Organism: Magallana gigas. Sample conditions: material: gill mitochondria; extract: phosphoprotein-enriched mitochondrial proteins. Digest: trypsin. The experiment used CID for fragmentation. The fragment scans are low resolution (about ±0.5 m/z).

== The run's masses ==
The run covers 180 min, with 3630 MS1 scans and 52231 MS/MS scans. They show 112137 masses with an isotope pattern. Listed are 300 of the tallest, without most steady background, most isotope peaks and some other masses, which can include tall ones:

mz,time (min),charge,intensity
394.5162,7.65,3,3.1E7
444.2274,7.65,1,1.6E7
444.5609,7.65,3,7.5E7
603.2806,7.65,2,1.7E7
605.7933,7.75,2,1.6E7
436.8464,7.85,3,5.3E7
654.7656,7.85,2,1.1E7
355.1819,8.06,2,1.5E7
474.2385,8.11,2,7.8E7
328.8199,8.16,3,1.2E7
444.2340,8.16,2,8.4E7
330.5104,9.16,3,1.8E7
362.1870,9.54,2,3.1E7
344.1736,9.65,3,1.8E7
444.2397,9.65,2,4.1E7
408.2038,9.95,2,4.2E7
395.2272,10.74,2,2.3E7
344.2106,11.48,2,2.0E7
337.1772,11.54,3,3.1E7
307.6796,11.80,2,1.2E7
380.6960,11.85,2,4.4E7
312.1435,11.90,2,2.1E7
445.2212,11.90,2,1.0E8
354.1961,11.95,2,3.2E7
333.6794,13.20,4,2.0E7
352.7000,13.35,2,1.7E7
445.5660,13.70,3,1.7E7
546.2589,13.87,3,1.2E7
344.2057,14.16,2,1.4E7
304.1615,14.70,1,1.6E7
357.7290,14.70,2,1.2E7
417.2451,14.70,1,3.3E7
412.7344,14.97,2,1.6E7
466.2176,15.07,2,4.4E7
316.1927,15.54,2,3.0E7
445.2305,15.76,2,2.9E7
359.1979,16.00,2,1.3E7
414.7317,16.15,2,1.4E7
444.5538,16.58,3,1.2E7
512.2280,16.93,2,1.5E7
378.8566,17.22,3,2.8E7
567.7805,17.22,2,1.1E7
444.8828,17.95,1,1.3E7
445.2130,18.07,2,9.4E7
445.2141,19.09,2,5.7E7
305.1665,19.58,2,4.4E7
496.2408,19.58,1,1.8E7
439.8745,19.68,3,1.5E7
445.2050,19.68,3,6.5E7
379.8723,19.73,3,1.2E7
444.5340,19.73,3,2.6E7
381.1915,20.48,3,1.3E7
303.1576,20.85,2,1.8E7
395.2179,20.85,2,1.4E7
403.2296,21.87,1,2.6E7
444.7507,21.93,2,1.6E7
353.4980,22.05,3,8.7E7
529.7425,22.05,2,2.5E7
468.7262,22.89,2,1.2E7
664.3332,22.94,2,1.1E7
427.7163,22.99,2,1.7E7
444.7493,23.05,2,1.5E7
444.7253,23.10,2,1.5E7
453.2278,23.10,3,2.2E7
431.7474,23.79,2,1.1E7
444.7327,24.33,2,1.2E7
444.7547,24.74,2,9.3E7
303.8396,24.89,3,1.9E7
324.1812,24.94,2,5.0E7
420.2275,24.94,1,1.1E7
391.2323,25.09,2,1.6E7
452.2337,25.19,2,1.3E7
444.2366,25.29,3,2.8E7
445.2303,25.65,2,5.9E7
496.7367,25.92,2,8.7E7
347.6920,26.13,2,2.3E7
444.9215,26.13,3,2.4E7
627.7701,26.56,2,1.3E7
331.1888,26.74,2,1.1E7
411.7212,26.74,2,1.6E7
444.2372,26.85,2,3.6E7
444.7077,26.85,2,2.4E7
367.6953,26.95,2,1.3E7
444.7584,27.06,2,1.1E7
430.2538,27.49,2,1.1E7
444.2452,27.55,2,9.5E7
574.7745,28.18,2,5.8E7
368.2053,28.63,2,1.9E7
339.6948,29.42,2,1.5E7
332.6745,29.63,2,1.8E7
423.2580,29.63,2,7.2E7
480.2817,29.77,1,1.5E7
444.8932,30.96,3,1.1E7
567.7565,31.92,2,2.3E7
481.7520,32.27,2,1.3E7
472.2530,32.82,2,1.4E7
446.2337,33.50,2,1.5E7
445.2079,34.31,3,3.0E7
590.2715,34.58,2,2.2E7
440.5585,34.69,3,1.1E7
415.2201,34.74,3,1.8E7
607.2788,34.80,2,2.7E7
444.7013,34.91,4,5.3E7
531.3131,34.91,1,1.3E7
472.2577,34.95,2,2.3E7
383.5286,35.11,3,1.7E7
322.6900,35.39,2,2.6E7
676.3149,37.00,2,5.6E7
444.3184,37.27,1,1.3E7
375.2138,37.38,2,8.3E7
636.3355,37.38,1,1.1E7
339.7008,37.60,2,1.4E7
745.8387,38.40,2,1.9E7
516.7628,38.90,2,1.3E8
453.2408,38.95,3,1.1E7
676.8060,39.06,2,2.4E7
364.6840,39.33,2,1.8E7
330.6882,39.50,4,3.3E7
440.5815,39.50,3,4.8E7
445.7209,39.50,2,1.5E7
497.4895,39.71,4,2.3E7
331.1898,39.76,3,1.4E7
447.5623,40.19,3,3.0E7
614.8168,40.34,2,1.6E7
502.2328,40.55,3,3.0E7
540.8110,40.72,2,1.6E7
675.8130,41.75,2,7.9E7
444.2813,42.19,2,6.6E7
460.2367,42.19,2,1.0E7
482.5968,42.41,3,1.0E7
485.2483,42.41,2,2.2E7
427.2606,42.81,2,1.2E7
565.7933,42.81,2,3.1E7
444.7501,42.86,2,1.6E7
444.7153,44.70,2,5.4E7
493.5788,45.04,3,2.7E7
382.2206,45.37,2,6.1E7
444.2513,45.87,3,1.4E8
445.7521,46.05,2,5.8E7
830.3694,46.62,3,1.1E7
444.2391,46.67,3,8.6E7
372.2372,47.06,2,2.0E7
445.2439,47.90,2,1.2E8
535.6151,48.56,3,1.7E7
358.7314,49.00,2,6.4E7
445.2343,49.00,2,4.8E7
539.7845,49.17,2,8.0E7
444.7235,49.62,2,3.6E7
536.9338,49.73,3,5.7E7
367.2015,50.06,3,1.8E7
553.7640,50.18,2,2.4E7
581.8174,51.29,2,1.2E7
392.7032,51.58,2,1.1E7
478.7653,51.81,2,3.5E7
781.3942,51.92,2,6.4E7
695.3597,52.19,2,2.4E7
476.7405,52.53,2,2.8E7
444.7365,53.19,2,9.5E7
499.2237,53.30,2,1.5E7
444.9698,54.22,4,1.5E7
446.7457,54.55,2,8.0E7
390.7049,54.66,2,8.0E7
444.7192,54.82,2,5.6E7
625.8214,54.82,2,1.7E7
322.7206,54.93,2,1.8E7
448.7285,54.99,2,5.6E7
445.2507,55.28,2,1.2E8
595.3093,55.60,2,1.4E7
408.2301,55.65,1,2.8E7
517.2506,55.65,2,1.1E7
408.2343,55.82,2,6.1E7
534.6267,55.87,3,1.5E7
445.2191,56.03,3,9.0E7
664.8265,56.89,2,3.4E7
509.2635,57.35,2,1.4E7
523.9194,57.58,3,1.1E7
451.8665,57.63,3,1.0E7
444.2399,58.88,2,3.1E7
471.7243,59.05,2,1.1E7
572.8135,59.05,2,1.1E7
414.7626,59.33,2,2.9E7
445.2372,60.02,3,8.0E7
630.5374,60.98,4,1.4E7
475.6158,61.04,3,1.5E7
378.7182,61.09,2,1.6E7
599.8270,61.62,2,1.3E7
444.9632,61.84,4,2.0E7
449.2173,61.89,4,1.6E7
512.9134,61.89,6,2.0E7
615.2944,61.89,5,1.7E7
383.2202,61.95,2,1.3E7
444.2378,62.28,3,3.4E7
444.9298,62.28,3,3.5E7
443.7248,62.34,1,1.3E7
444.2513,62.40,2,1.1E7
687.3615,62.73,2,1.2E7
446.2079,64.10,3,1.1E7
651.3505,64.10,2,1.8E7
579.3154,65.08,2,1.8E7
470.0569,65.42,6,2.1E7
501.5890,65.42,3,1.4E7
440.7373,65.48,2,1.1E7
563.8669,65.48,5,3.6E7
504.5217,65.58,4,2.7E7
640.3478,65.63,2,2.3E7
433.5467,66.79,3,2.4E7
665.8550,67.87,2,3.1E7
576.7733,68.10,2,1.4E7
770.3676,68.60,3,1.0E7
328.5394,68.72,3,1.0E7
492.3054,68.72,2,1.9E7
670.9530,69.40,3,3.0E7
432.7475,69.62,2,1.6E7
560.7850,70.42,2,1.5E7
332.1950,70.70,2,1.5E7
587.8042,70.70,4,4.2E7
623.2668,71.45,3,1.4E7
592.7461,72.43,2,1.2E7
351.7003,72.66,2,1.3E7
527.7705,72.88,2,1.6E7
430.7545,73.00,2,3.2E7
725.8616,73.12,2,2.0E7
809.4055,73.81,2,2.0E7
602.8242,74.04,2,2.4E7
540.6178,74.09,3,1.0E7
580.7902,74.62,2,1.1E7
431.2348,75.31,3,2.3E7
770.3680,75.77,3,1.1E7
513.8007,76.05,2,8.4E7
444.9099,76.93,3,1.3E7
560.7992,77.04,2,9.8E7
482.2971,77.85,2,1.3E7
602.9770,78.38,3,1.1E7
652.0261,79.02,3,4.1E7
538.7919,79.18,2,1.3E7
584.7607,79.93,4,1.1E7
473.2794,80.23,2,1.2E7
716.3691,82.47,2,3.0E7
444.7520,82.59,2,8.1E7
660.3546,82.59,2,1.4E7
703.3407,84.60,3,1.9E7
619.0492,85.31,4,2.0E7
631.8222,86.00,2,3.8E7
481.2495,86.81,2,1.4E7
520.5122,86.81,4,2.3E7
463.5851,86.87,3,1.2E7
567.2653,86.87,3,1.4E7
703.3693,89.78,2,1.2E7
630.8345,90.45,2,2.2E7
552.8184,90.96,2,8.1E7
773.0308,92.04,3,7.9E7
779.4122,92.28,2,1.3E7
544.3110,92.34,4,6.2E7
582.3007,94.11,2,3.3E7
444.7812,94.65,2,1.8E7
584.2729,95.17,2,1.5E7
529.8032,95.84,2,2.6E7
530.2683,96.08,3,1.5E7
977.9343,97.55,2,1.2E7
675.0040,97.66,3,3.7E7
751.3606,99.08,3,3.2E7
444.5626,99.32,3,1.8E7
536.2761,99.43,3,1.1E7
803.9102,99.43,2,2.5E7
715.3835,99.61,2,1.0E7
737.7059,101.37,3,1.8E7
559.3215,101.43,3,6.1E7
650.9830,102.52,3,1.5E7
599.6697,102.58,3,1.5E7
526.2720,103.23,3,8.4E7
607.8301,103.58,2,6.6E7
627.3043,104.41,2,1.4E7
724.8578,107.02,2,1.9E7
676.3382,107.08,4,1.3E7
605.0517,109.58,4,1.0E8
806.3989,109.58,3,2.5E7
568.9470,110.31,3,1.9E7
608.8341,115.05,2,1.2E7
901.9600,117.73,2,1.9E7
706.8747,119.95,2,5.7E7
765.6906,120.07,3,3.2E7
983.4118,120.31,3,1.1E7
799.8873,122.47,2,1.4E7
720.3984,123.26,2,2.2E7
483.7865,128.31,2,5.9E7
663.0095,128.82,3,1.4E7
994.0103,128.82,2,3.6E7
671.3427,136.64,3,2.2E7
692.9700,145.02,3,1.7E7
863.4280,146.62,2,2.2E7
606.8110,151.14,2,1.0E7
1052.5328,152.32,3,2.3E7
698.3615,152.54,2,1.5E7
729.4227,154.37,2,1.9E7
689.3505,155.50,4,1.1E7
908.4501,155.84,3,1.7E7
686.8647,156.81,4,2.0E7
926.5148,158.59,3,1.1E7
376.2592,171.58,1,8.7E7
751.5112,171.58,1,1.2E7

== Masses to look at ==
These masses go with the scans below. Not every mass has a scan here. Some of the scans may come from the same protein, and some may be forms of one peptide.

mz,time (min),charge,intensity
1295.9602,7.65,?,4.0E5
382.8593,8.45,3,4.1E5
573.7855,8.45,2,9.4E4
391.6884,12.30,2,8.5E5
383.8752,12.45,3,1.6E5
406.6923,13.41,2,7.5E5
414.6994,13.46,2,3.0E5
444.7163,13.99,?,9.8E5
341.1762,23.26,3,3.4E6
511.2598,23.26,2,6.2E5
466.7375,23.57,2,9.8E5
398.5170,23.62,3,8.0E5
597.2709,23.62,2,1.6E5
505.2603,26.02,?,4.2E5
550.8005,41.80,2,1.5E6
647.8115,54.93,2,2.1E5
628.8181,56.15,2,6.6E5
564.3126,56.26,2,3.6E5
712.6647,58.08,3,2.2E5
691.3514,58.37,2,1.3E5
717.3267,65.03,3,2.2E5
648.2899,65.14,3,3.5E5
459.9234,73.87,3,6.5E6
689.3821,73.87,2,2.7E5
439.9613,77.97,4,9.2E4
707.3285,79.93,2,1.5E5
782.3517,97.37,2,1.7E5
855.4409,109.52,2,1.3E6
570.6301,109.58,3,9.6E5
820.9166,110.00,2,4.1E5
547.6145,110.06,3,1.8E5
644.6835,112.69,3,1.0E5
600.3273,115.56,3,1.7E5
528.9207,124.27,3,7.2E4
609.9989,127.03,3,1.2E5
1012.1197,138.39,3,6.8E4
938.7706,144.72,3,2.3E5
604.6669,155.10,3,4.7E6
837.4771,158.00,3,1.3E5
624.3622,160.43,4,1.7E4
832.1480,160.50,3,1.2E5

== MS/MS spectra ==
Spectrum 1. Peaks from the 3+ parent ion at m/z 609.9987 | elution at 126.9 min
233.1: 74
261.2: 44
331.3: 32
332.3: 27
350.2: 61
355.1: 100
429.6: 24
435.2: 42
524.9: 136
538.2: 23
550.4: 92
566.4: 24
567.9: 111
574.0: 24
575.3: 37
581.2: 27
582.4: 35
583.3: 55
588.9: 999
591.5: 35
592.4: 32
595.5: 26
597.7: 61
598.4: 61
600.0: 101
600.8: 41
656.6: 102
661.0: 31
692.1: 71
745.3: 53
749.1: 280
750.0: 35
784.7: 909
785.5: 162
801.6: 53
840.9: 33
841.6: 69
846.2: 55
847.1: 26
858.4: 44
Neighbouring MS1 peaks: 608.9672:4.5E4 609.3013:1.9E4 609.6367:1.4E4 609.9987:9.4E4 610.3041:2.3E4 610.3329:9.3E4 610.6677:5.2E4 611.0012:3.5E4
Suggested sequence: M[+15.9949]LANALVGAILC[+57.0215]HSLTK
Chance of being right: 99%
Other possibilities: none
Labelled peaks: 745.3 (y6); 858.4 (y7); 550.4 (y10^2); 600.0 (y11^2); 656.6 (y12^2); 692.1 (y13^2); 749.1 (y14^2); 784.7 (y15^2); 261.2 (b2); 233.1 (a2)

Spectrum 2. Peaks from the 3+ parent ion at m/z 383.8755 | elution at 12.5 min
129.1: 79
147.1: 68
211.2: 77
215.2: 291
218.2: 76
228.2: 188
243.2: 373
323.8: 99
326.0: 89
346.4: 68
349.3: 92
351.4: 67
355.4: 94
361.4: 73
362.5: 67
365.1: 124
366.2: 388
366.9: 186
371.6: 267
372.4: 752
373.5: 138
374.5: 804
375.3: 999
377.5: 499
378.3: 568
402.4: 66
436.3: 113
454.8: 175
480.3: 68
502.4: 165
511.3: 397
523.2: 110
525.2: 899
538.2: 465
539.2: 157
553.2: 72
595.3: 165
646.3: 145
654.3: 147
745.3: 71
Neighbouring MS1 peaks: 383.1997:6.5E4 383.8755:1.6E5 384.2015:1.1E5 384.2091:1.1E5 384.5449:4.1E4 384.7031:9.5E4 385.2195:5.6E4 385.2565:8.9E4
Suggested sequence: KLYVGSMHSK
Chance of being right: 99%
Other possibilities: none
Labelled peaks: 147.1 (y1); 646.3 (y6); 323.8 (y6^2); 745.3 (y7); 454.8 (y8^2); 511.3 (y9^2); 129.1 (y1-H2O); 377.5 (a3); 502.4 (y4 or b9^2); 378.3 (precursor-H2O^3)

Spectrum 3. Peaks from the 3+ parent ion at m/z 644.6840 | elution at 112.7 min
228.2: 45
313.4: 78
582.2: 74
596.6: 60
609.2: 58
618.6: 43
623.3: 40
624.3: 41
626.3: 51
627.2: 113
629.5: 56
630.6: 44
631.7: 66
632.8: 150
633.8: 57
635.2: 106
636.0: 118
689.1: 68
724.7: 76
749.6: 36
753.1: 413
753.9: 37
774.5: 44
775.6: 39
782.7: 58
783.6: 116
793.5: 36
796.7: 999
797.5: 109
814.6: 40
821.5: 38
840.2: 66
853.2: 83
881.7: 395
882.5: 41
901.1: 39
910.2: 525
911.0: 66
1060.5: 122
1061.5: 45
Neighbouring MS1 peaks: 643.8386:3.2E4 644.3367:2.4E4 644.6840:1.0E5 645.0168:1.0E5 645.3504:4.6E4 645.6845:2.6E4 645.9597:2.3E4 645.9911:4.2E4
Suggested sequence: IGGLSGAAAVSLAAYGAHAFK
Chance of being right: 99%
Other possibilities: none
Labelled peaks: 793.5 (y7); 689.1 (y14^2); 724.7 (y15^2); 753.1 (y16^2); 796.7 (y17^2); 853.2 (y18^2); 881.7 (y19^2); 910.2 (y20^2); 228.2 (b3); 627.2 (b8)

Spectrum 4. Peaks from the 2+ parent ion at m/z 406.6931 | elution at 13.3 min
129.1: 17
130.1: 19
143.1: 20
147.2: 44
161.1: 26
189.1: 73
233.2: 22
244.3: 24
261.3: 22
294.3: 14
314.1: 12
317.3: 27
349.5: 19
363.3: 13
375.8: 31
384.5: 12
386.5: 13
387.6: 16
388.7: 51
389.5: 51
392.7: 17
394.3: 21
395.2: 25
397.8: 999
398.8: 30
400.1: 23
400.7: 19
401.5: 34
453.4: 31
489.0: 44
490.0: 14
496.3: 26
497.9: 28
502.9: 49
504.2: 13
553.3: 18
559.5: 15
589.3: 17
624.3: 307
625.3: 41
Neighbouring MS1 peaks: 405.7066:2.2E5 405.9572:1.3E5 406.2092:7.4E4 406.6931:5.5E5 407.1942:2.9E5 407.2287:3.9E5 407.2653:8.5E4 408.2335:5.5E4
Suggested sequence: STGASFDK
Chance of being right: 95%
Other possibilities: none
Labelled peaks: 147.2 (y1); 496.3 (y4); 624.3 (y6); 189.1 (b2); 317.3 (b4); 161.1 (a2); 397.8 (precursor-H2O^2); 625.3 (y6+i)

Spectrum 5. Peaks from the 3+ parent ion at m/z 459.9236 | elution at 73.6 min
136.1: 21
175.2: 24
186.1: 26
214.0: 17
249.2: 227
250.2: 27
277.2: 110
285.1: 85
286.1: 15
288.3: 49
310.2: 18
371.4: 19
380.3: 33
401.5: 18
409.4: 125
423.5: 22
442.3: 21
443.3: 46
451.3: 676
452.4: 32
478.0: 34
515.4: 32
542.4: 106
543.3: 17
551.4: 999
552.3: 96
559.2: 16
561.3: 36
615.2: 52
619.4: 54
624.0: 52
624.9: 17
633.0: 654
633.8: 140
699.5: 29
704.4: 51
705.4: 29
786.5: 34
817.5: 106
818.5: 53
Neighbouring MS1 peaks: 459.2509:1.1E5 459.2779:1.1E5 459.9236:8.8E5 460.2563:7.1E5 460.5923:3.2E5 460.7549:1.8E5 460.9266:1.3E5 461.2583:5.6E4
Suggested sequence: IYFHPTPVLYK
Chance of being right: 99%
Other possibilities: none
Labelled peaks: 619.4 (y5); 817.5 (y7); 409.4 (y7^2); 478.0 (y8^2); 551.4 (y9^2); 633.0 (y10^2); 277.2 (b2); 561.3 (b4); 380.3 (b6^2); 542.4 (y9-H2O^2); 624.0 (y10-H2O^2); 249.2 (a2); 136.1 (immonium Y); 818.5 (y7+i)

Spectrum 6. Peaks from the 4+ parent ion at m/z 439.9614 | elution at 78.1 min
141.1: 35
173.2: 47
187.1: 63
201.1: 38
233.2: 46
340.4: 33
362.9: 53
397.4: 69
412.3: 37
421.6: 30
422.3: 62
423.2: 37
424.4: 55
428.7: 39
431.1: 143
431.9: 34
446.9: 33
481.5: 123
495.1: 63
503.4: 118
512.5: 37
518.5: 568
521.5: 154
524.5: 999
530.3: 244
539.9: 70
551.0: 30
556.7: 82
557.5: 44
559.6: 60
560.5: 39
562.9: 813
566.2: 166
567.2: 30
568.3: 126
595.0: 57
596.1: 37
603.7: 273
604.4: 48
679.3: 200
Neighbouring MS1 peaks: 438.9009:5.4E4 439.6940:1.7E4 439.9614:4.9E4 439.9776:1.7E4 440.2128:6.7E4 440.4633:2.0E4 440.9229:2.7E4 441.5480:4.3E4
Suggested sequence: ADEDHALLVNIADHSH
Chance of being right: 99%
Other possibilities: none
Labelled peaks: 495.1 (y4); 566.2 (y5); 679.3 (y6); 446.9 (y8^2); 503.4 (y9^2); 481.5 (y13^3); 524.5 (y14^3); 562.9 (y15^3); 187.1 (b2); 431.1 (b4); 568.3 (b5); 539.9 (b10^2); 431.9 (b4+i); 567.2 (y5+i)

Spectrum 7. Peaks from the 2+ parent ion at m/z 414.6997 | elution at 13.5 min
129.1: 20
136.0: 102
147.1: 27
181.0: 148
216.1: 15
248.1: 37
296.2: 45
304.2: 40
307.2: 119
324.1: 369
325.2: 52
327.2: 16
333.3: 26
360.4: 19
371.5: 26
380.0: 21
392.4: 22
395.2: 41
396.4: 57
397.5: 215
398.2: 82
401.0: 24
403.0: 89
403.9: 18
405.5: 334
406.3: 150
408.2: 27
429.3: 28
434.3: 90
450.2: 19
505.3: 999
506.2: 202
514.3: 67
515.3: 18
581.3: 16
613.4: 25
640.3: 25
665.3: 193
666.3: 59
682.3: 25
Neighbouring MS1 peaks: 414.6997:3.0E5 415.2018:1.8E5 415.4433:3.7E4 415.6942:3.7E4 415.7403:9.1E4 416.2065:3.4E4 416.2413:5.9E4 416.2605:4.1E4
Suggested sequence: YC[+57.0215]ASVTK
Chance of being right: 99%
Other possibilities: none
Labelled peaks: 147.1 (y1); 248.1 (y2); 434.3 (y4); 505.3 (y5); 665.3 (y6); 333.3 (y6^2); 324.1 (b2); 395.2 (b3); 581.3 (b5); 682.3 (b6); 129.1 (y1-H2O); 296.2 (a2); 405.5 (precursor-H2O^2); 506.2 (y5+i); 666.3 (y6+i)

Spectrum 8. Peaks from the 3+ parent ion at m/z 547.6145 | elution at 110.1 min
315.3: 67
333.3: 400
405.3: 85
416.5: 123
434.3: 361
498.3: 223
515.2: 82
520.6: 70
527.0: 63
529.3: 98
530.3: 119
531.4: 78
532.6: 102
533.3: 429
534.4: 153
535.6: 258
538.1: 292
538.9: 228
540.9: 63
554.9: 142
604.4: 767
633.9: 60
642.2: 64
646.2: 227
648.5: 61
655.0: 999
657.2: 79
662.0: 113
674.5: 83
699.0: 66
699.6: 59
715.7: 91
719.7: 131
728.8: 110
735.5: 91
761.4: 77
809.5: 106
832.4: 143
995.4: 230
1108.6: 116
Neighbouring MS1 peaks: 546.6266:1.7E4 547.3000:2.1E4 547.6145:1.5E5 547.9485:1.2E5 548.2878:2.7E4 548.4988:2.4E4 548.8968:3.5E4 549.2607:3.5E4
Suggested sequence: LADEFNAAYIVTGTR
Chance of being right: 99%
Other possibilities: none
Labelled peaks: 333.3 (y3); 434.3 (y4); 533.3 (y5); 809.5 (y7); 405.3 (y7^2); 728.8 (y13^2); 761.4 (b7); 832.4 (b8); 995.4 (b9); 498.3 (b9^2); 1108.6 (b10); 554.9 (b10^2); 604.4 (b11^2); 655.0 (b12^2); 315.3 (y3-H2O); 515.2 (y5-H2O); 674.5 (b13-H2O^2); 534.4 (y5+i)

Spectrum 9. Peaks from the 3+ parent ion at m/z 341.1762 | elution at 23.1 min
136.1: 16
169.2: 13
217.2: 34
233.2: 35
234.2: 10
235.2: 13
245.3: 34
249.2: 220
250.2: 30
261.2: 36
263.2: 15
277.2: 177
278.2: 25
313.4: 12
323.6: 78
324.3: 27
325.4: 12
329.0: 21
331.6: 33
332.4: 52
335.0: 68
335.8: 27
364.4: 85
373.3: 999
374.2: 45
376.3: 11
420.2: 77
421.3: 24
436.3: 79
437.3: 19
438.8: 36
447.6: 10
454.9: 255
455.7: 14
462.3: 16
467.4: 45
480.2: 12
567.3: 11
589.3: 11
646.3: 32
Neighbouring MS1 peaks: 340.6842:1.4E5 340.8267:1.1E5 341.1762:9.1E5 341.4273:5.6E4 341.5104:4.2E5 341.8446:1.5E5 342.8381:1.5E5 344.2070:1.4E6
Against scan 2, this peptide measures about 128.10 Da lighter. Recurring here: that scan's y6, y6^2 and y8^2.
Suggested sequence: LYVGSMHSK
Chance of being right: 98%
Other possibilities: none
Labelled peaks: 646.3 (y6); 323.6 (y6^2); 373.3 (y7^2); 454.9 (y8^2); 277.2 (b2); 364.4 (y7-H2O^2); 249.2 (a2 or y7^3)

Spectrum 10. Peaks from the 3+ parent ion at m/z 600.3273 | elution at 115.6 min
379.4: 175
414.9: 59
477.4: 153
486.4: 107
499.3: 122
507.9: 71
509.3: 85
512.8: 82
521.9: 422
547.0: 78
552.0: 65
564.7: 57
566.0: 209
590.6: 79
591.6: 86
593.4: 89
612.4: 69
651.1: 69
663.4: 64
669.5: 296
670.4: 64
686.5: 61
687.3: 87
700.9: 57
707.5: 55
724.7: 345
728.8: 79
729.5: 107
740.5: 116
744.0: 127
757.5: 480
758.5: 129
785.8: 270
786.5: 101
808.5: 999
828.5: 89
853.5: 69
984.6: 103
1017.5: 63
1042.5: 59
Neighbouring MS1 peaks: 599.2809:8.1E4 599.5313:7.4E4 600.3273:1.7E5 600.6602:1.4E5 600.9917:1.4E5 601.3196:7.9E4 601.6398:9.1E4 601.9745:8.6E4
Suggested sequence: DEKPLTFADIGIPTGPK
Chance of being right: 90%
Other possibilities: none
Labelled peaks: 499.3 (y5); 612.4 (y6); 669.5 (y7); 1017.5 (b9); 509.3 (b9^2); 566.0 (b10^2); 651.1 (b12^2); 670.4 (y7+i)

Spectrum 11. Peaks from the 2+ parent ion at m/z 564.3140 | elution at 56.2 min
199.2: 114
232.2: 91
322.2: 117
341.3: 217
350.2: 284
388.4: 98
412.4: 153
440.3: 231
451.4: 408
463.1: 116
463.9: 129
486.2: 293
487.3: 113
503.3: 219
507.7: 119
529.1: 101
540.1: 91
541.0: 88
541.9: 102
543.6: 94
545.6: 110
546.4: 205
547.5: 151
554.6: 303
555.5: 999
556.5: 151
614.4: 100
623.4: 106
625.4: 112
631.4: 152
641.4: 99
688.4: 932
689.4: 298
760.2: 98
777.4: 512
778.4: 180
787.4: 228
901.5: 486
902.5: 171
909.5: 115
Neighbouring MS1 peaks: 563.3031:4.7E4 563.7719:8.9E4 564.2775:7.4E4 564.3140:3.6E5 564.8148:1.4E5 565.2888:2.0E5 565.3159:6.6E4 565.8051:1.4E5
Suggested sequence: LINVGQN[+0.9840]GVGR
Chance of being right: 98%
Other possibilities: none
Labelled peaks: 232.2 (y2); 388.4 (y4); 503.3 (y5); 631.4 (y6); 688.4 (y7); 787.4 (y8); 901.5 (y9); 451.4 (y9^2); 341.3 (b3); 440.3 (b4); 625.4 (b6); 486.2 (y5-NH3); 614.4 (y6-NH3); 199.2 (a2); 412.4 (a4); 555.5 (precursor-H2O^2); 487.3 (y5-NH3+i); 689.4 (y7+i); 902.5 (y9+i)

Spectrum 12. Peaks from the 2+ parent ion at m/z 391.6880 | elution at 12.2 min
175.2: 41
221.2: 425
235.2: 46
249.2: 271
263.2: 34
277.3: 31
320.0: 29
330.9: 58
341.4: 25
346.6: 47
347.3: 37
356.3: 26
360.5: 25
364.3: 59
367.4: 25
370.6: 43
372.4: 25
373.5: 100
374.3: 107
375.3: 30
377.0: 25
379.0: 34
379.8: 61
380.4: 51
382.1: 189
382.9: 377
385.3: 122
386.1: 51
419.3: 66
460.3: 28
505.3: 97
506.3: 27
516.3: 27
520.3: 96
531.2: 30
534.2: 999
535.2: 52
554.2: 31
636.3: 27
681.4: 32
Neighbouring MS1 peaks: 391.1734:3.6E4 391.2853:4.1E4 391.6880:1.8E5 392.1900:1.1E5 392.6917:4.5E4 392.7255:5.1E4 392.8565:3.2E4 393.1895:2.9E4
Suggested sequence: TFDTGNK
Chance of being right: 65%
Other possibilities: none
Labelled peaks: 419.3 (y4); 534.2 (y5); 681.4 (y6); 249.2 (b2); 364.3 (b3); 636.3 (b6); 516.3 (y5-H2O); 505.3 (b5-NH3); 221.2 (a2); 382.9 (precursor-H2O^2); 506.3 (b5-NH3+i); 535.2 (y5+i)

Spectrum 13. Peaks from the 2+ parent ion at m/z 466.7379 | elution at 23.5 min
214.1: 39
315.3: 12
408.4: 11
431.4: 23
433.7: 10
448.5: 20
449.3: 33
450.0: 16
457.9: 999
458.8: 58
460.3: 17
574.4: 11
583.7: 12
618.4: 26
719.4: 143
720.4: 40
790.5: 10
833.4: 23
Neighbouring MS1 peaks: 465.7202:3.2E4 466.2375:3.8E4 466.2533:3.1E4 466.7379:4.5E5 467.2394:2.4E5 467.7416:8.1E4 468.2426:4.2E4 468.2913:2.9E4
Suggested sequence: VNTDDLQK
Chance of being right: 90%
Other possibilities: none
Labelled peaks: 618.4 (y5); 719.4 (y6); 833.4 (y7); 214.1 (b2); 457.9 (precursor-H2O^2); 720.4 (y6+i)

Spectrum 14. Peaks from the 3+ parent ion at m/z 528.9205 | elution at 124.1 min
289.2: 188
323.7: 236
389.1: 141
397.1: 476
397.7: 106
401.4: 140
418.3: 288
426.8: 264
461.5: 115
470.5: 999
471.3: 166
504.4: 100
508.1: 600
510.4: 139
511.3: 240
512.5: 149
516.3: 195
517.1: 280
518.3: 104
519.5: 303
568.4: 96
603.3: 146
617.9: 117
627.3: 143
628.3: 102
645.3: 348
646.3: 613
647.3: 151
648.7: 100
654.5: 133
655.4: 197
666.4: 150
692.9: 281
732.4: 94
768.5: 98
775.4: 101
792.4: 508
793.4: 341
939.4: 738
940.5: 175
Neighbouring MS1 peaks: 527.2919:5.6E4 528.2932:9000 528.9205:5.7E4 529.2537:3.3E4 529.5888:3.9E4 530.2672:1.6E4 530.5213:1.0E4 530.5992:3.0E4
Suggested sequence: SINC[+57.0215]GLFFLDENR
Chance of being right: 99%
Other possibilities: none
Labelled peaks: 289.2 (y2); 418.3 (y3); 646.3 (y5); 692.9 (y11^2); 645.3 (b6); 792.4 (b7); 939.4 (b8); 470.5 (b8^2); 648.7 (b11^2); 516.3 (y4-NH3); 397.1 (y6^2 or b7^2); 775.4 (y6-H2O or b7-NH3); 647.3 (y5+i)

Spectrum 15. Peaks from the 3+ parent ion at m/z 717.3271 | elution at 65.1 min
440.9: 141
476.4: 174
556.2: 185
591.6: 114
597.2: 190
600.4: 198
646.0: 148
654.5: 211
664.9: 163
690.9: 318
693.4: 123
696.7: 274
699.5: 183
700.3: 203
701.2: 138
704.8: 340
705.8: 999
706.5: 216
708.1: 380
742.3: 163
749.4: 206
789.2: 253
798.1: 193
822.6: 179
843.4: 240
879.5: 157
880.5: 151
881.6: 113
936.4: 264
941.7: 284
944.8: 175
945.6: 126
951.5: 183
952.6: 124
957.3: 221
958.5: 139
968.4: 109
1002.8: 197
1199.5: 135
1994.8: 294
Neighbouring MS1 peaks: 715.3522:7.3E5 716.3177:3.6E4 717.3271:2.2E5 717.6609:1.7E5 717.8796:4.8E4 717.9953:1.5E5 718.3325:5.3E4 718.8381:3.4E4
Suggested sequence: LHISPSNMANQNTGEYMDK
Chance of being right: 99%
Other possibilities: none
Labelled peaks: 556.2 (y4); 742.3 (y6); 843.4 (y7); 957.3 (y8); 1199.5 (y10); 600.4 (y10^2); 749.4 (b7); 440.9 (b8^2); 951.5 (b9); 476.4 (b9^2); 597.2 (b11^2); 654.5 (b12^2); 704.8 (b13^2); 798.1 (b15^2); 879.5 (b16^2); 944.8 (b17^2); 1002.8 (b18^2); 952.6 (b9+i); 958.5 (y8+i)

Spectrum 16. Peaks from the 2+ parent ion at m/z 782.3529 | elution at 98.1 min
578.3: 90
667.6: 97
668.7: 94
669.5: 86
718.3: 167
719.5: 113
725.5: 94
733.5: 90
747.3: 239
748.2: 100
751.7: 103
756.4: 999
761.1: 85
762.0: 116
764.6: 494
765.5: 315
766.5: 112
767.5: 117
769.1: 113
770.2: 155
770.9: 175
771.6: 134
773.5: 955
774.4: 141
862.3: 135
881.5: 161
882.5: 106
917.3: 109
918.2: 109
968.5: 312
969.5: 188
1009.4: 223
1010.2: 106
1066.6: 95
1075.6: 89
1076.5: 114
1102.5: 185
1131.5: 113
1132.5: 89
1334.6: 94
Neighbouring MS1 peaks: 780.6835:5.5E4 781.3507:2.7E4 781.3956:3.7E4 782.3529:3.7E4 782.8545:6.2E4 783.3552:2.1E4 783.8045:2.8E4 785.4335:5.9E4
Suggested sequence: TETTYSYDLEWR
Chance of being right: 90%
Other possibilities: none
Labelled peaks: 718.3 (y5); 881.5 (y6); 968.5 (y7); 1131.5 (y8); 667.6 (y10^2); 578.3 (b5-H2O); 773.5 (precursor-H2O^2); 882.5 (y6+i); 969.5 (y7+i); 1132.5 (y8+i)

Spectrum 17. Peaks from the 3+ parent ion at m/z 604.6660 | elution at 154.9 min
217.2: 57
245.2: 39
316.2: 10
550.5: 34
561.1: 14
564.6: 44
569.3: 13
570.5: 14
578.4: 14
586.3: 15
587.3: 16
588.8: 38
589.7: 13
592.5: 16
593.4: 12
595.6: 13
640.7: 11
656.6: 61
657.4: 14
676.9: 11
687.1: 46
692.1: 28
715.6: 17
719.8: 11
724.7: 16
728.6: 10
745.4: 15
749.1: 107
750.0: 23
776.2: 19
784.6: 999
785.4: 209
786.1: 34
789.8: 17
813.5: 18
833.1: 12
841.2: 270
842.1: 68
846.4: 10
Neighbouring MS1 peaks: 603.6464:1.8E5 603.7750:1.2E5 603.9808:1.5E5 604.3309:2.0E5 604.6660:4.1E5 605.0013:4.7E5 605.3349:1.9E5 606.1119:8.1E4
Relative to scan 1, the neutral mass is about 16.00 Da lighter. The peaks in common include scan 1's y10^2, y12^2, y13^2, y14^2 and y15^2. Shifted by that mass: that scan's b2 to 245.2.
Suggested sequence: MLANALVGAILC[+57.0215]HSLTK
Chance of being right: 99%
Other possibilities: none
Labelled peaks: 550.5 (y10^2); 656.6 (y12^2); 692.1 (y13^2); 749.1 (y14^2); 784.6 (y15^2); 841.2 (y16^2); 245.2 (b2); 217.2 (a2)

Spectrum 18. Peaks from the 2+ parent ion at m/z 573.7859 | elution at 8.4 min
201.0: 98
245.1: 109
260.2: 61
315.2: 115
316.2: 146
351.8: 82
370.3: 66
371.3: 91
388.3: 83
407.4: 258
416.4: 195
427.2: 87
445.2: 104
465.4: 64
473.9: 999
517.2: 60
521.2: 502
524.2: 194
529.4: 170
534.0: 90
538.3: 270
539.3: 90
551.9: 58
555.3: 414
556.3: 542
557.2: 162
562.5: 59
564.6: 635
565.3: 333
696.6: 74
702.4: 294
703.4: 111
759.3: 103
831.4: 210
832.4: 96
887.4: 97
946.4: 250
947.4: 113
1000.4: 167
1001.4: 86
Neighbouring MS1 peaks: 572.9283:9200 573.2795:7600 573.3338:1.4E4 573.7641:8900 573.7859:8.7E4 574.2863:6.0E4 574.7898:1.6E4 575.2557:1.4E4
Suggested sequence: AEDEKGEQLK
Chance of being right: 99%
Other possibilities: none
Labelled peaks: 260.2 (y2); 388.3 (y3); 517.2 (y4); 702.4 (y6); 351.8 (y6^2); 831.4 (y7); 416.4 (y7^2); 946.4 (y8); 473.9 (y8^2); 538.3 (y9^2); 201.0 (b2); 316.2 (b3); 445.2 (b4); 759.3 (b7); 887.4 (b8); 1000.4 (b9); 370.3 (y3-H2O); 407.4 (y7-H2O^2); 529.4 (y9-H2O^2); 427.2 (b4-H2O); 555.3 (b5-H2O); 371.3 (y3-NH3 or b7-H2O^2); 556.3 (b5-NH3 or y5-H2O); 564.6 (precursor-H2O^2); 703.4 (y6+i); 832.4 (y7+i); 947.4 (y8+i); 1001.4 (b9+i)

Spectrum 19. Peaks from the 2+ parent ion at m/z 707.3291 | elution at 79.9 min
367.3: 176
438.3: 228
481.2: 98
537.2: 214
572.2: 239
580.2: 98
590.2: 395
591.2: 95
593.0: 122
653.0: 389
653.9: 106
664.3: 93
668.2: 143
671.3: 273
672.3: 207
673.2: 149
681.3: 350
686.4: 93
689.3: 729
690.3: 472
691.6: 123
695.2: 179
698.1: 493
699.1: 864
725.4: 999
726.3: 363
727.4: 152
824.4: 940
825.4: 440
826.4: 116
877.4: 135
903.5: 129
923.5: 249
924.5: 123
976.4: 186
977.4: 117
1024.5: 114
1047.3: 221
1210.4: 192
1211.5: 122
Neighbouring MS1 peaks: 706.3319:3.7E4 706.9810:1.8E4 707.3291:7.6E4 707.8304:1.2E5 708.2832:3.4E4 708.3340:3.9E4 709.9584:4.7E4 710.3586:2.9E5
Suggested sequence: GGDC[+57.0215]TVVGMVAYGK
Chance of being right: 99%
Other possibilities: none
Labelled peaks: 367.3 (y3); 438.3 (y4); 537.2 (y5); 668.2 (y6); 725.4 (y7); 824.4 (y8); 923.5 (y9); 1024.5 (y10); 593.0 (y11^2); 590.2 (b6); 689.3 (b7); 877.4 (b9); 976.4 (b10); 1047.3 (b11); 1210.4 (b12); 572.2 (b6-H2O); 671.3 (b7-H2O); 698.1 (precursor-H2O^2); 591.2 (b6+i); 726.3 (y7+i); 825.4 (y8+i); 924.5 (y9+i); 977.4 (b10+i); 1211.5 (b12+i)

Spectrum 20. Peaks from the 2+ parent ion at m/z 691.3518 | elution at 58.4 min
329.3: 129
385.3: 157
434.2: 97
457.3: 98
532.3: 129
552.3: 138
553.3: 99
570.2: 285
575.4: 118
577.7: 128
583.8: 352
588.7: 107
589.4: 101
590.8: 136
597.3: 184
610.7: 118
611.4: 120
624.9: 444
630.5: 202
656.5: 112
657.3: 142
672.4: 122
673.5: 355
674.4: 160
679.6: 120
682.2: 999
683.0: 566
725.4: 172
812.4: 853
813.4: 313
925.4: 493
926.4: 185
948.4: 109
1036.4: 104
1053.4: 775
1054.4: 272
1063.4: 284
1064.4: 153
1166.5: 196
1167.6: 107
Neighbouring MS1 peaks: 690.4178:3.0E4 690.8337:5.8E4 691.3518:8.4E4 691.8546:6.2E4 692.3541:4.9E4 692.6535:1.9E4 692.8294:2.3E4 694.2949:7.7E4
Suggested sequence: NTIQLSQYDTAK
Chance of being right: 99%
Other possibilities: none
Labelled peaks: 434.2 (y4); 597.3 (y5); 725.4 (y6); 812.4 (y7); 925.4 (y8); 1053.4 (y9); 1166.5 (y10); 583.8 (y10^2); 329.3 (b3); 457.3 (b4); 570.2 (b5); 657.3 (b6); 948.4 (b8); 1063.4 (b9); 1036.4 (y9-NH3); 552.3 (b5-H2O); 682.2 (precursor-H2O^2); 813.4 (y7+i); 926.4 (y8+i); 1054.4 (y9+i); 1064.4 (b9+i); 1167.6 (y10+i)

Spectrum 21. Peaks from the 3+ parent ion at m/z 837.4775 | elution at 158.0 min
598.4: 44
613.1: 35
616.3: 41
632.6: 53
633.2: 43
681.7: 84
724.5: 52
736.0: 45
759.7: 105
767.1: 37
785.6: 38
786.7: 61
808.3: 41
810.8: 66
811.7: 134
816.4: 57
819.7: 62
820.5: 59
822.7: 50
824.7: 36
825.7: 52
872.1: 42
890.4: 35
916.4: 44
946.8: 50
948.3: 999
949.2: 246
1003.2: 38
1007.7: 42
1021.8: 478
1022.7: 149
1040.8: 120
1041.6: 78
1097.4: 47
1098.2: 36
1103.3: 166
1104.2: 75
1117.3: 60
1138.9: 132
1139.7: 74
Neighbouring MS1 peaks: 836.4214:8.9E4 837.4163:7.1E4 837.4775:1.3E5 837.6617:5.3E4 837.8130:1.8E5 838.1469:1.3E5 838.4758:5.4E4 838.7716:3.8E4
Suggested sequence: SFAYFPLLM[+15.9949]LSAVIRPVTLTVR
Chance of being right: 90%
Other possibilities: none
Labelled peaks: 613.1 (y11^2); 786.7 (y14^2); 948.3 (y17^2); 1021.8 (y18^2); 681.7 (y18^3); 1103.3 (y19^2); 1138.9 (y20^2); 759.7 (y20^3); 616.3 (b5)

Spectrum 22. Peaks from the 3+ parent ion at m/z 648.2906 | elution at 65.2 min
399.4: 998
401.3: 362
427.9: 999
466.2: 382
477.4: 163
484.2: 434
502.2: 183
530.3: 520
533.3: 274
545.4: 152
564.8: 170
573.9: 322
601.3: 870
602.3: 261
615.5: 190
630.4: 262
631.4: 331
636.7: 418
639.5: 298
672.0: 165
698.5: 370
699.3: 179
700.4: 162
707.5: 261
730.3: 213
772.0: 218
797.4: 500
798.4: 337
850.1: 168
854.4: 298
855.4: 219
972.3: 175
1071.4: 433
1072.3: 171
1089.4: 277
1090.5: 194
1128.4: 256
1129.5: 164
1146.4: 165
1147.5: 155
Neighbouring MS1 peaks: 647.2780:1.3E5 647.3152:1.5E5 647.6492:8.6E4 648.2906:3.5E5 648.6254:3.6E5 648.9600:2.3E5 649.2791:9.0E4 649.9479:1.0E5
Suggested sequence: EDC[+71.0371]EFHSAVGPVAEPER
Chance of being right: 60%
Other possibilities: none
Labelled peaks: 401.3 (y3); 530.3 (y4); 601.3 (y5); 700.4 (y6); 797.4 (y7); 399.4 (y7^2); 854.4 (y8); 427.9 (y8^2); 477.4 (y9^2); 698.5 (y13^2); 466.2 (y13^3); 850.1 (y15^2); 1089.4 (b9); 545.4 (b9^2); 1146.4 (b10); 573.9 (b10^2); 672.0 (b12^2); 707.5 (b13^2); 772.0 (b14^2); 972.3 (b8-H2O); 1128.4 (b10-H2O); 564.8 (b10-H2O^2); 602.3 (y5+i); 1090.5 (b9+i); 1129.5 (b10-H2O+i)

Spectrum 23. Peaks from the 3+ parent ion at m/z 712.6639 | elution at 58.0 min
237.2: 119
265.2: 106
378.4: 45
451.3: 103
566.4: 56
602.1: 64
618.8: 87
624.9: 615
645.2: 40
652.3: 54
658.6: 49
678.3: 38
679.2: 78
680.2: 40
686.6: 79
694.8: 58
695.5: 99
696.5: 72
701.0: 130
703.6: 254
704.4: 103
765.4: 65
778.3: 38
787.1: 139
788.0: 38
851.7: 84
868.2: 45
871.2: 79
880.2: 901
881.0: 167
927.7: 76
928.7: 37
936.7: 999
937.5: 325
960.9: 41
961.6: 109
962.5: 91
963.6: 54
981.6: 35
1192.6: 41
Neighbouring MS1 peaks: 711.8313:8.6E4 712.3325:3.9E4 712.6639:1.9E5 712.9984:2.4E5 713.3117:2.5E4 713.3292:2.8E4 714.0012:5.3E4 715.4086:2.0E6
Suggested sequence: TYLGEQEIAHTQSDSTAER
Chance of being right: 99%
Other possibilities: none
Labelled peaks: 678.3 (y6); 765.4 (y7); 566.4 (y10^2); 602.1 (y11^2); 658.6 (y12^2); 787.1 (y14^2); 851.7 (y15^2); 880.2 (y16^2); 936.7 (y17^2); 624.9 (y17^3); 679.2 (y18^3); 265.2 (b2); 378.4 (b3); 686.6 (b12^2); 981.6 (b18^2); 618.8 (y17-H2O^3); 237.2 (a2)

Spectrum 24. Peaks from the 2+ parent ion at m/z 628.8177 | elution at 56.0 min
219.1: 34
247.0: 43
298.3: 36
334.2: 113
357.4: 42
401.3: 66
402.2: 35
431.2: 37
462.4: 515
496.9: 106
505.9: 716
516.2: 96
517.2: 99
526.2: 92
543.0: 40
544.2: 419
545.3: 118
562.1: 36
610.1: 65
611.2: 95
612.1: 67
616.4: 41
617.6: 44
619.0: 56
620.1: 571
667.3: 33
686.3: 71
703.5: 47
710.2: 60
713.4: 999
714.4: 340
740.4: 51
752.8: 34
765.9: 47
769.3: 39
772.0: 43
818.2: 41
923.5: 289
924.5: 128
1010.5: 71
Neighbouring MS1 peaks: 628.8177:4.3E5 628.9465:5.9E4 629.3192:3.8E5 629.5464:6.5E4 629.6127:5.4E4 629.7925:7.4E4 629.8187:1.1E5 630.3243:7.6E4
Suggested sequence: DMSPIPVNQQK
Chance of being right: 99%
Other possibilities: none
Labelled peaks: 517.2 (y4); 616.4 (y5); 713.4 (y6); 357.4 (y6^2); 923.5 (y8); 462.4 (y8^2); 1010.5 (y9); 505.9 (y9^2); 247.0 (b2); 334.2 (b3); 431.2 (b4); 544.2 (b5); 740.4 (b7); 496.9 (y9-H2O^2); 526.2 (b5-H2O); 219.1 (a2); 516.2 (a5); 620.1 (precursor-H2O^2); 545.3 (b5+i); 714.4 (y6+i); 924.5 (y8+i)

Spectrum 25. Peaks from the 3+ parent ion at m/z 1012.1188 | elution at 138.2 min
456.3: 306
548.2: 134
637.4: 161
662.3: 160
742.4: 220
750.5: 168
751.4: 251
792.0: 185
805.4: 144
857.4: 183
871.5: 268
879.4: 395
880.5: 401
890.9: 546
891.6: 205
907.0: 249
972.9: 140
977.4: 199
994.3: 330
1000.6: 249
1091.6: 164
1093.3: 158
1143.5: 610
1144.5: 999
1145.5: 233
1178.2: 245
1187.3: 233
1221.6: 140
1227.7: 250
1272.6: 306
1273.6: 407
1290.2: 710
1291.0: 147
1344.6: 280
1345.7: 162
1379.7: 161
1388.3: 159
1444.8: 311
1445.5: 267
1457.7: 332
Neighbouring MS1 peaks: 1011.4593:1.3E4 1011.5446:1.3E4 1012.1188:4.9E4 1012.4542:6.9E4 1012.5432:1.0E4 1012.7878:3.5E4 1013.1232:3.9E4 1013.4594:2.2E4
Suggested sequence: AYNDVVDDNSSTDWMVMGYEGQTPVLK
Chance of being right: 60%
Other possibilities: none
Labelled peaks: 456.3 (y4); 742.4 (y7); 871.5 (y8); 1091.6 (y10); 1187.3 (y21^2); 662.3 (b6); 1093.3 (b10); 792.0 (b14^2); 857.4 (b15^2); 907.0 (b16^2); 1290.2 (b23^2); 1388.3 (b25^2); 1444.8 (b26^2); 1178.2 (y21-H2O^2); 1227.7 (y22-H2O^2)

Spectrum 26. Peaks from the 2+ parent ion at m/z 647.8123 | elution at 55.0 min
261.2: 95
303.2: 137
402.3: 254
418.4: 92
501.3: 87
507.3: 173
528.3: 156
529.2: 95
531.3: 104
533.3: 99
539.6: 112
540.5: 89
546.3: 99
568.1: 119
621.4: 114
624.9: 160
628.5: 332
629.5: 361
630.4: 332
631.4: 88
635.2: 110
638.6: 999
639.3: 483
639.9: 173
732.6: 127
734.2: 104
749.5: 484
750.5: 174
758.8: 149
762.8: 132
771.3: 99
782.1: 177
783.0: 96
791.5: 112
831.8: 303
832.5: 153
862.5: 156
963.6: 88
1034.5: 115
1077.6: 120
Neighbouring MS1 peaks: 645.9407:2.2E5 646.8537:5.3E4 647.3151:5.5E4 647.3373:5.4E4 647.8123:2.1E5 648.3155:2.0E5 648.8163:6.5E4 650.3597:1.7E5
Suggested sequence: GC[+57.0215]NTINQFVNK
Chance of being right: 99%
Other possibilities: none
Labelled peaks: 261.2 (y2); 507.3 (y4); 749.5 (y6); 862.5 (y7); 963.6 (y8); 1077.6 (y9); 539.6 (y9^2); 546.3 (b5); 1034.5 (b9); 528.3 (b5-H2O); 771.3 (b7-NH3); 638.6 (precursor-H2O^2); 750.5 (y6+i)

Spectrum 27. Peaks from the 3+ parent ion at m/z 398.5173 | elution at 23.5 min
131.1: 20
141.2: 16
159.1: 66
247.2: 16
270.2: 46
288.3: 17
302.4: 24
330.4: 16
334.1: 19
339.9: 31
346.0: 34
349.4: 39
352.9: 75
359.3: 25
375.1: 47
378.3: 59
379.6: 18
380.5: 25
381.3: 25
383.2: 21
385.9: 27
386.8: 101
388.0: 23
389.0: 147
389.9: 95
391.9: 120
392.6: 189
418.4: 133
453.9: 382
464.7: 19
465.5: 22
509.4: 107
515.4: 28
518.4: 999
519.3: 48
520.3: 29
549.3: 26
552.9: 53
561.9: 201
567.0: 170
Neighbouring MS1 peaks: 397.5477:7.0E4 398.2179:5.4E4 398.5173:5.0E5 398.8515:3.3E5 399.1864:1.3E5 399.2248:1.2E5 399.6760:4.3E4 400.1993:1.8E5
Suggested sequence: ASEAMTFHGSR
Chance of being right: 99%
Other possibilities: none
Labelled peaks: 352.9 (y6^2); 418.4 (y7^2); 453.9 (y8^2); 518.4 (y9^2); 561.9 (y10^2); 159.1 (b2); 359.3 (b4); 509.4 (y9-H2O^2); 270.2 (b3-H2O); 131.1 (a2); 392.6 (precursor-H2O^3)

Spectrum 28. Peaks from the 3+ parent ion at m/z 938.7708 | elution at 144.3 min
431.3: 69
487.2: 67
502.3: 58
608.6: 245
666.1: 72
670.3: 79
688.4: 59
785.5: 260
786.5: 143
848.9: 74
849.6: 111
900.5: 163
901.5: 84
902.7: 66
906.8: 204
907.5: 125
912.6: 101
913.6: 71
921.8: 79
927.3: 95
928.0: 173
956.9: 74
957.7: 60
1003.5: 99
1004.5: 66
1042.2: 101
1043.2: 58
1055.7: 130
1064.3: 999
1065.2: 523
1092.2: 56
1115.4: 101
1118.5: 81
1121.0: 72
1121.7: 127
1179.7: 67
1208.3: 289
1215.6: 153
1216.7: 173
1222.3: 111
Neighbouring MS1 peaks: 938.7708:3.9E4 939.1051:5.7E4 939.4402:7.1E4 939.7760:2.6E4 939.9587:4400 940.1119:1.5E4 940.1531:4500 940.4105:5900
Suggested sequence: [+42.0106]-SEIDSNPFADPQAANPFADPSVQQAR
Chance of being right: 90%
Other possibilities: none
Labelled peaks: 502.3 (y4); 785.5 (y7); 900.5 (y8); 1215.6 (y11); 906.8 (y17^2); 1121.0 (y21^2); 1222.3 (y23^2); 487.2 (b4); 1003.5 (b9); 608.6 (y11^2 or b11^2); 1064.3 (y20^2 or b20^2); 1118.5 (b10 or y10); 786.5 (y7+i); 901.5 (y8+i); 1004.5 (b9+i)

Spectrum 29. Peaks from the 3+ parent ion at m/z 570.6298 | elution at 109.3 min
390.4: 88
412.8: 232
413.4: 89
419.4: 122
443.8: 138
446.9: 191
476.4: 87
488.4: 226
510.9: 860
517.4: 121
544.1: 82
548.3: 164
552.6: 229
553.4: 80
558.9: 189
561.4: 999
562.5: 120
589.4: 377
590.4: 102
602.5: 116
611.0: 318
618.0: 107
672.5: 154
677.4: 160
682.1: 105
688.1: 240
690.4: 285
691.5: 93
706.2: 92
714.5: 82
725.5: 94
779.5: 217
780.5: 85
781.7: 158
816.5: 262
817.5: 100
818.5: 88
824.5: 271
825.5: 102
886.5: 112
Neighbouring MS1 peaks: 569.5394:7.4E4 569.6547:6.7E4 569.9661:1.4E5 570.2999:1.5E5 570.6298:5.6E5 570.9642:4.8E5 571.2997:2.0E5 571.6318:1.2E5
Suggested sequence: FSQILTPVFEEASNK
Chance of being right: 99%
Other possibilities: none
Labelled peaks: 419.4 (y4); 548.3 (y5); 677.4 (y6); 824.5 (y7); 412.8 (y7^2); 510.9 (y9^2); 561.4 (y10^2); 618.0 (y11^2); 476.4 (b4); 589.4 (b5); 690.4 (b6); 886.5 (b8); 443.8 (b8^2); 517.4 (b9^2); 682.1 (b12^2); 725.5 (b13^2); 672.5 (b6-H2O); 590.4 (b5+i); 691.5 (b6+i); 825.5 (y7+i)

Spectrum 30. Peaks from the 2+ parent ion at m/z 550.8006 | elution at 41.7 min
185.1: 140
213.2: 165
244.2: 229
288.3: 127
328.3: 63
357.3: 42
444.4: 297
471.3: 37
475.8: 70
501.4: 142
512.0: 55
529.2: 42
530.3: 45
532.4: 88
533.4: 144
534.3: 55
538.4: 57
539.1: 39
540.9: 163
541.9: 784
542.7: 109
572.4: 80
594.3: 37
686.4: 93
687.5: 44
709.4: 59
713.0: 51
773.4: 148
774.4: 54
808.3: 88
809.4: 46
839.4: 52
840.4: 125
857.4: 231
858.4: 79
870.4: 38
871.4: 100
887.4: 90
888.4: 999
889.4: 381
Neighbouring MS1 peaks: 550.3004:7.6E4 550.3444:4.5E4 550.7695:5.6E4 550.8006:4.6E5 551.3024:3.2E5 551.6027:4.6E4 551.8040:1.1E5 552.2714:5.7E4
Suggested sequence: VLDSNTNLPK
Chance of being right: 99%
Other possibilities: none
Labelled peaks: 244.2 (y2); 357.3 (y3); 471.3 (y4); 572.4 (y5); 686.4 (y6); 773.4 (y7); 888.4 (y8); 501.4 (y9^2); 213.2 (b2); 328.3 (b3); 529.2 (b5); 857.4 (b8); 870.4 (y8-H2O); 871.4 (y8-NH3); 839.4 (b8-H2O); 840.4 (b8-NH3); 185.1 (a2); 541.9 (precursor-H2O^2); 687.5 (y6+i); 774.4 (y7+i); 858.4 (b8+i); 889.4 (y8+i)

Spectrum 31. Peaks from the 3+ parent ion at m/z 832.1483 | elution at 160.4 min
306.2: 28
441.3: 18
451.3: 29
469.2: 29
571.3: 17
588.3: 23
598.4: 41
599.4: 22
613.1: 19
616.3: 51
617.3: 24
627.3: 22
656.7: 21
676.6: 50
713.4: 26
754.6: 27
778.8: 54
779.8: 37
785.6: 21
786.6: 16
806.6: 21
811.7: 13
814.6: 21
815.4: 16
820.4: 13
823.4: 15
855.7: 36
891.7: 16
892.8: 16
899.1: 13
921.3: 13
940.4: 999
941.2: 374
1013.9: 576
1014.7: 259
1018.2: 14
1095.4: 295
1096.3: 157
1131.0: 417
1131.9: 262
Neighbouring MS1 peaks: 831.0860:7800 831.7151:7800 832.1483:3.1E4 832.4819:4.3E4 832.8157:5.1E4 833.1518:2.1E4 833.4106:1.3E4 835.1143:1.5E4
Relative to scan 21, the neutral mass is about 15.99 Da lighter. Shared peaks include scan 21's b5. Shifted by that mass, divided by the ion's charge: scan 21's y14^2 to 778.8, y17^2 to 940.4, y18^2 to 1013.9, y19^2 to 1095.4, y20^2 to 1131.0.
Suggested sequence: SFAYFPLLMLSAVIRPVTLTVR
Chance of being right: 90%
Other possibilities: none
Labelled peaks: 785.6 (y7); 778.8 (y14^2); 940.4 (y17^2); 1013.9 (y18^2); 1095.4 (y19^2); 1131.0 (y20^2); 306.2 (b3); 469.2 (b4); 616.3 (b5); 713.4 (b6); 855.7 (b15^2); 451.3 (b4-H2O); 598.4 (b5-H2O); 588.3 (a5); 617.3 (b5+i)

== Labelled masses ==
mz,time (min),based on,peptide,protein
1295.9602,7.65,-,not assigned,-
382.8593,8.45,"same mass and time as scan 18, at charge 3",AEDEKGEQLK,UPF0451 protein C17orf61-like protein (K1PKR2)
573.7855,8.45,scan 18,AEDEKGEQLK,UPF0451 protein C17orf61-like protein (K1PKR2)
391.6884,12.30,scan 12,TFDTGNK (uncertain),"UPF0451 protein C17orf61-like protein (K1PKR2), if the peptide is right"
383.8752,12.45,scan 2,KLYVGSMHSK,ATPase subunit 6 (Q9T7K7)
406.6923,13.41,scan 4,STGASFDK,Secretory carrier-associated membrane protein (K1QR61)
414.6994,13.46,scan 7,YC[+57.0215]ASVTK,2-hydroxyacyl-CoA lyase 2 (K1QG61)
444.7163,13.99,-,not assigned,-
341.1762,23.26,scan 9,LYVGSMHSK,ATPase subunit 6 (Q9T7K7)
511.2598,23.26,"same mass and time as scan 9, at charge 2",LYVGSMHSK,ATPase subunit 6 (Q9T7K7)
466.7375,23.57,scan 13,VNTDDLQK,Secretory carrier-associated membrane protein (K1QR61)
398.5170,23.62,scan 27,ASEAMTFHGSR,a variant or close relative of UPF0451 protein C17orf61-like protein (K1PKR2)
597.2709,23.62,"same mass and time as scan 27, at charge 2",ASEAMTFHGSR,a variant or close relative of UPF0451 protein C17orf61-like protein (K1PKR2)
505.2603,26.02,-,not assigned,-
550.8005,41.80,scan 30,VLDSNTNLPK,Coactosin-like protein (K1R3G2)
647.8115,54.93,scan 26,GC[+57.0215]NTINQFVNK,COP9 signalosome complex subunit 6 (A0A8W8IJM9)
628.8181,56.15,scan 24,DMSPIPVNQQK,2-hydroxyacyl-CoA lyase 2 (K1QG61)
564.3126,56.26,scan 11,LINVGQN[+0.9840]GVGR,Large ribosomal subunit protein mL43 (A0A8W8ILX8)
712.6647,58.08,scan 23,TYLGEQEIAHTQSDSTAER,Mab-21-like HhH/H2TH-like domain-containing protein (K1QKZ9)
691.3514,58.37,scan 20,NTIQLSQYDTAK,Mab-21-like HhH/H2TH-like domain-containing protein (K1QKZ9)
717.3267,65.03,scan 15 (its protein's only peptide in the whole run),LHISPSNMANQNTGEYMDK,Histone deacetylase (A0A8W8IZ11) (rests on one peptide)
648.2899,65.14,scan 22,EDC[+71.0371]EFHSAVGPVAEPER (uncertain),"Thioredoxin domain-containing protein (A0A8W8KVI2), if the peptide is right"
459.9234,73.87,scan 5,IYFHPTPVLYK,ATPase subunit 6 (Q9T7K7)
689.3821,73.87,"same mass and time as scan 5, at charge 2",IYFHPTPVLYK,ATPase subunit 6 (Q9T7K7)
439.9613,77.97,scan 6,ADEDHALLVNIADHSH,Stress response protein nhaX (K1QG28)
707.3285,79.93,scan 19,GGDC[+57.0215]TVVGMVAYGK,Uncharacterized protein (A0A8W8JUY0)
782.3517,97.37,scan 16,TETTYSYDLEWR,Transmembrane protein 43 (A0A8W8LNY9)
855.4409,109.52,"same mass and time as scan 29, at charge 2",FSQILTPVFEEASNK,Thioredoxin domain-containing protein (A0A8W8KVI2)
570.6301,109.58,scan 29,FSQILTPVFEEASNK,Thioredoxin domain-containing protein (A0A8W8KVI2)
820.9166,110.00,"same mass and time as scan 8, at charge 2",LADEFNAAYIVTGTR,Stress response protein nhaX (K1QG28)
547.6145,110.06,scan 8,LADEFNAAYIVTGTR,Stress response protein nhaX (K1QG28)
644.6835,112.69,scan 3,IGGLSGAAAVSLAAYGAHAFK,UPF0451 protein C17orf61-like protein (K1PKR2)
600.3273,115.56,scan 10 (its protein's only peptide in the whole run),DEKPLTFADIGIPTGPK,DUF7789 domain-containing protein (A0A8W8K269) (rests on one peptide)
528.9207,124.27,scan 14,SINC[+57.0215]GLFFLDENR,Uncharacterized protein (A0A8W8NBI4)
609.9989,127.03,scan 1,M[+15.9949]LANALVGAILC[+57.0215]HSLTK,ATPase subunit 6 (Q9T7K7)
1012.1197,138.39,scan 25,AYNDVVDDNSSTDWMVMGYEGQTPVLK (uncertain),"Coactosin-like protein (K1R3G2), if the peptide is right"
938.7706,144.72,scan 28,[+42.0106]-SEIDSNPFADPQAANPFADPSVQQAR,Secretory carrier-associated membrane protein (K1QR61)
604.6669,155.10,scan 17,MLANALVGAILC[+57.0215]HSLTK,ATPase subunit 6 (Q9T7K7)
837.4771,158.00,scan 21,SFAYFPLLM[+15.9949]LSAVIRPVTLTVR,ATPase subunit 6 (Q9T7K7)
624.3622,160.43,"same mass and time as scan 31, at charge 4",SFAYFPLLMLSAVIRPVTLTVR,ATPase subunit 6 (Q9T7K7)
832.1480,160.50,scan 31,SFAYFPLLMLSAVIRPVTLTVR,ATPase subunit 6 (Q9T7K7)

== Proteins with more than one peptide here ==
- Scans 1, 2, 5, 9, 17, 21 and 31: 5 peptides of ATPase subunit 6 (Q9T7K7, Magallana gigas). These scans cover residues 45-54, 132-170 and 214-224 of its 230 residues.
- Scans 3, 18 and 27: 3 peptides of UPF0451 protein C17orf61-like protein (CGI_10002519, K1PKR2, Magallana gigas) or of its close relatives. Scan 12 may belong here too.
- Scans 4, 13 and 28: 3 peptides of Secretory carrier-associated membrane protein (CGI_10019241, K1QR61, Magallana gigas). These scans cover residues 2-27, 105-112 and 361-368 of its 408 residues.
- Scans 6 and 8: 2 peptides of Stress response protein nhaX (CGI_10005974, K1QG28, Magallana gigas). These scans cover residues 46-61 and 122-136 of its 166 residues.
- Scans 7 and 24: 2 peptides of 2-hydroxyacyl-CoA lyase 2 (CGI_10016018, K1QG61, Magallana gigas). These scans cover residues 175-181 and 258-268 of its 638 residues.
- Scans 20 and 23: 2 peptides of Mab-21-like HhH/H2TH-like domain-containing protein (CGI_10011437, K1QKZ9, Magallana gigas). These scans cover residues 37-48 and 62-80 of its 1411 residues.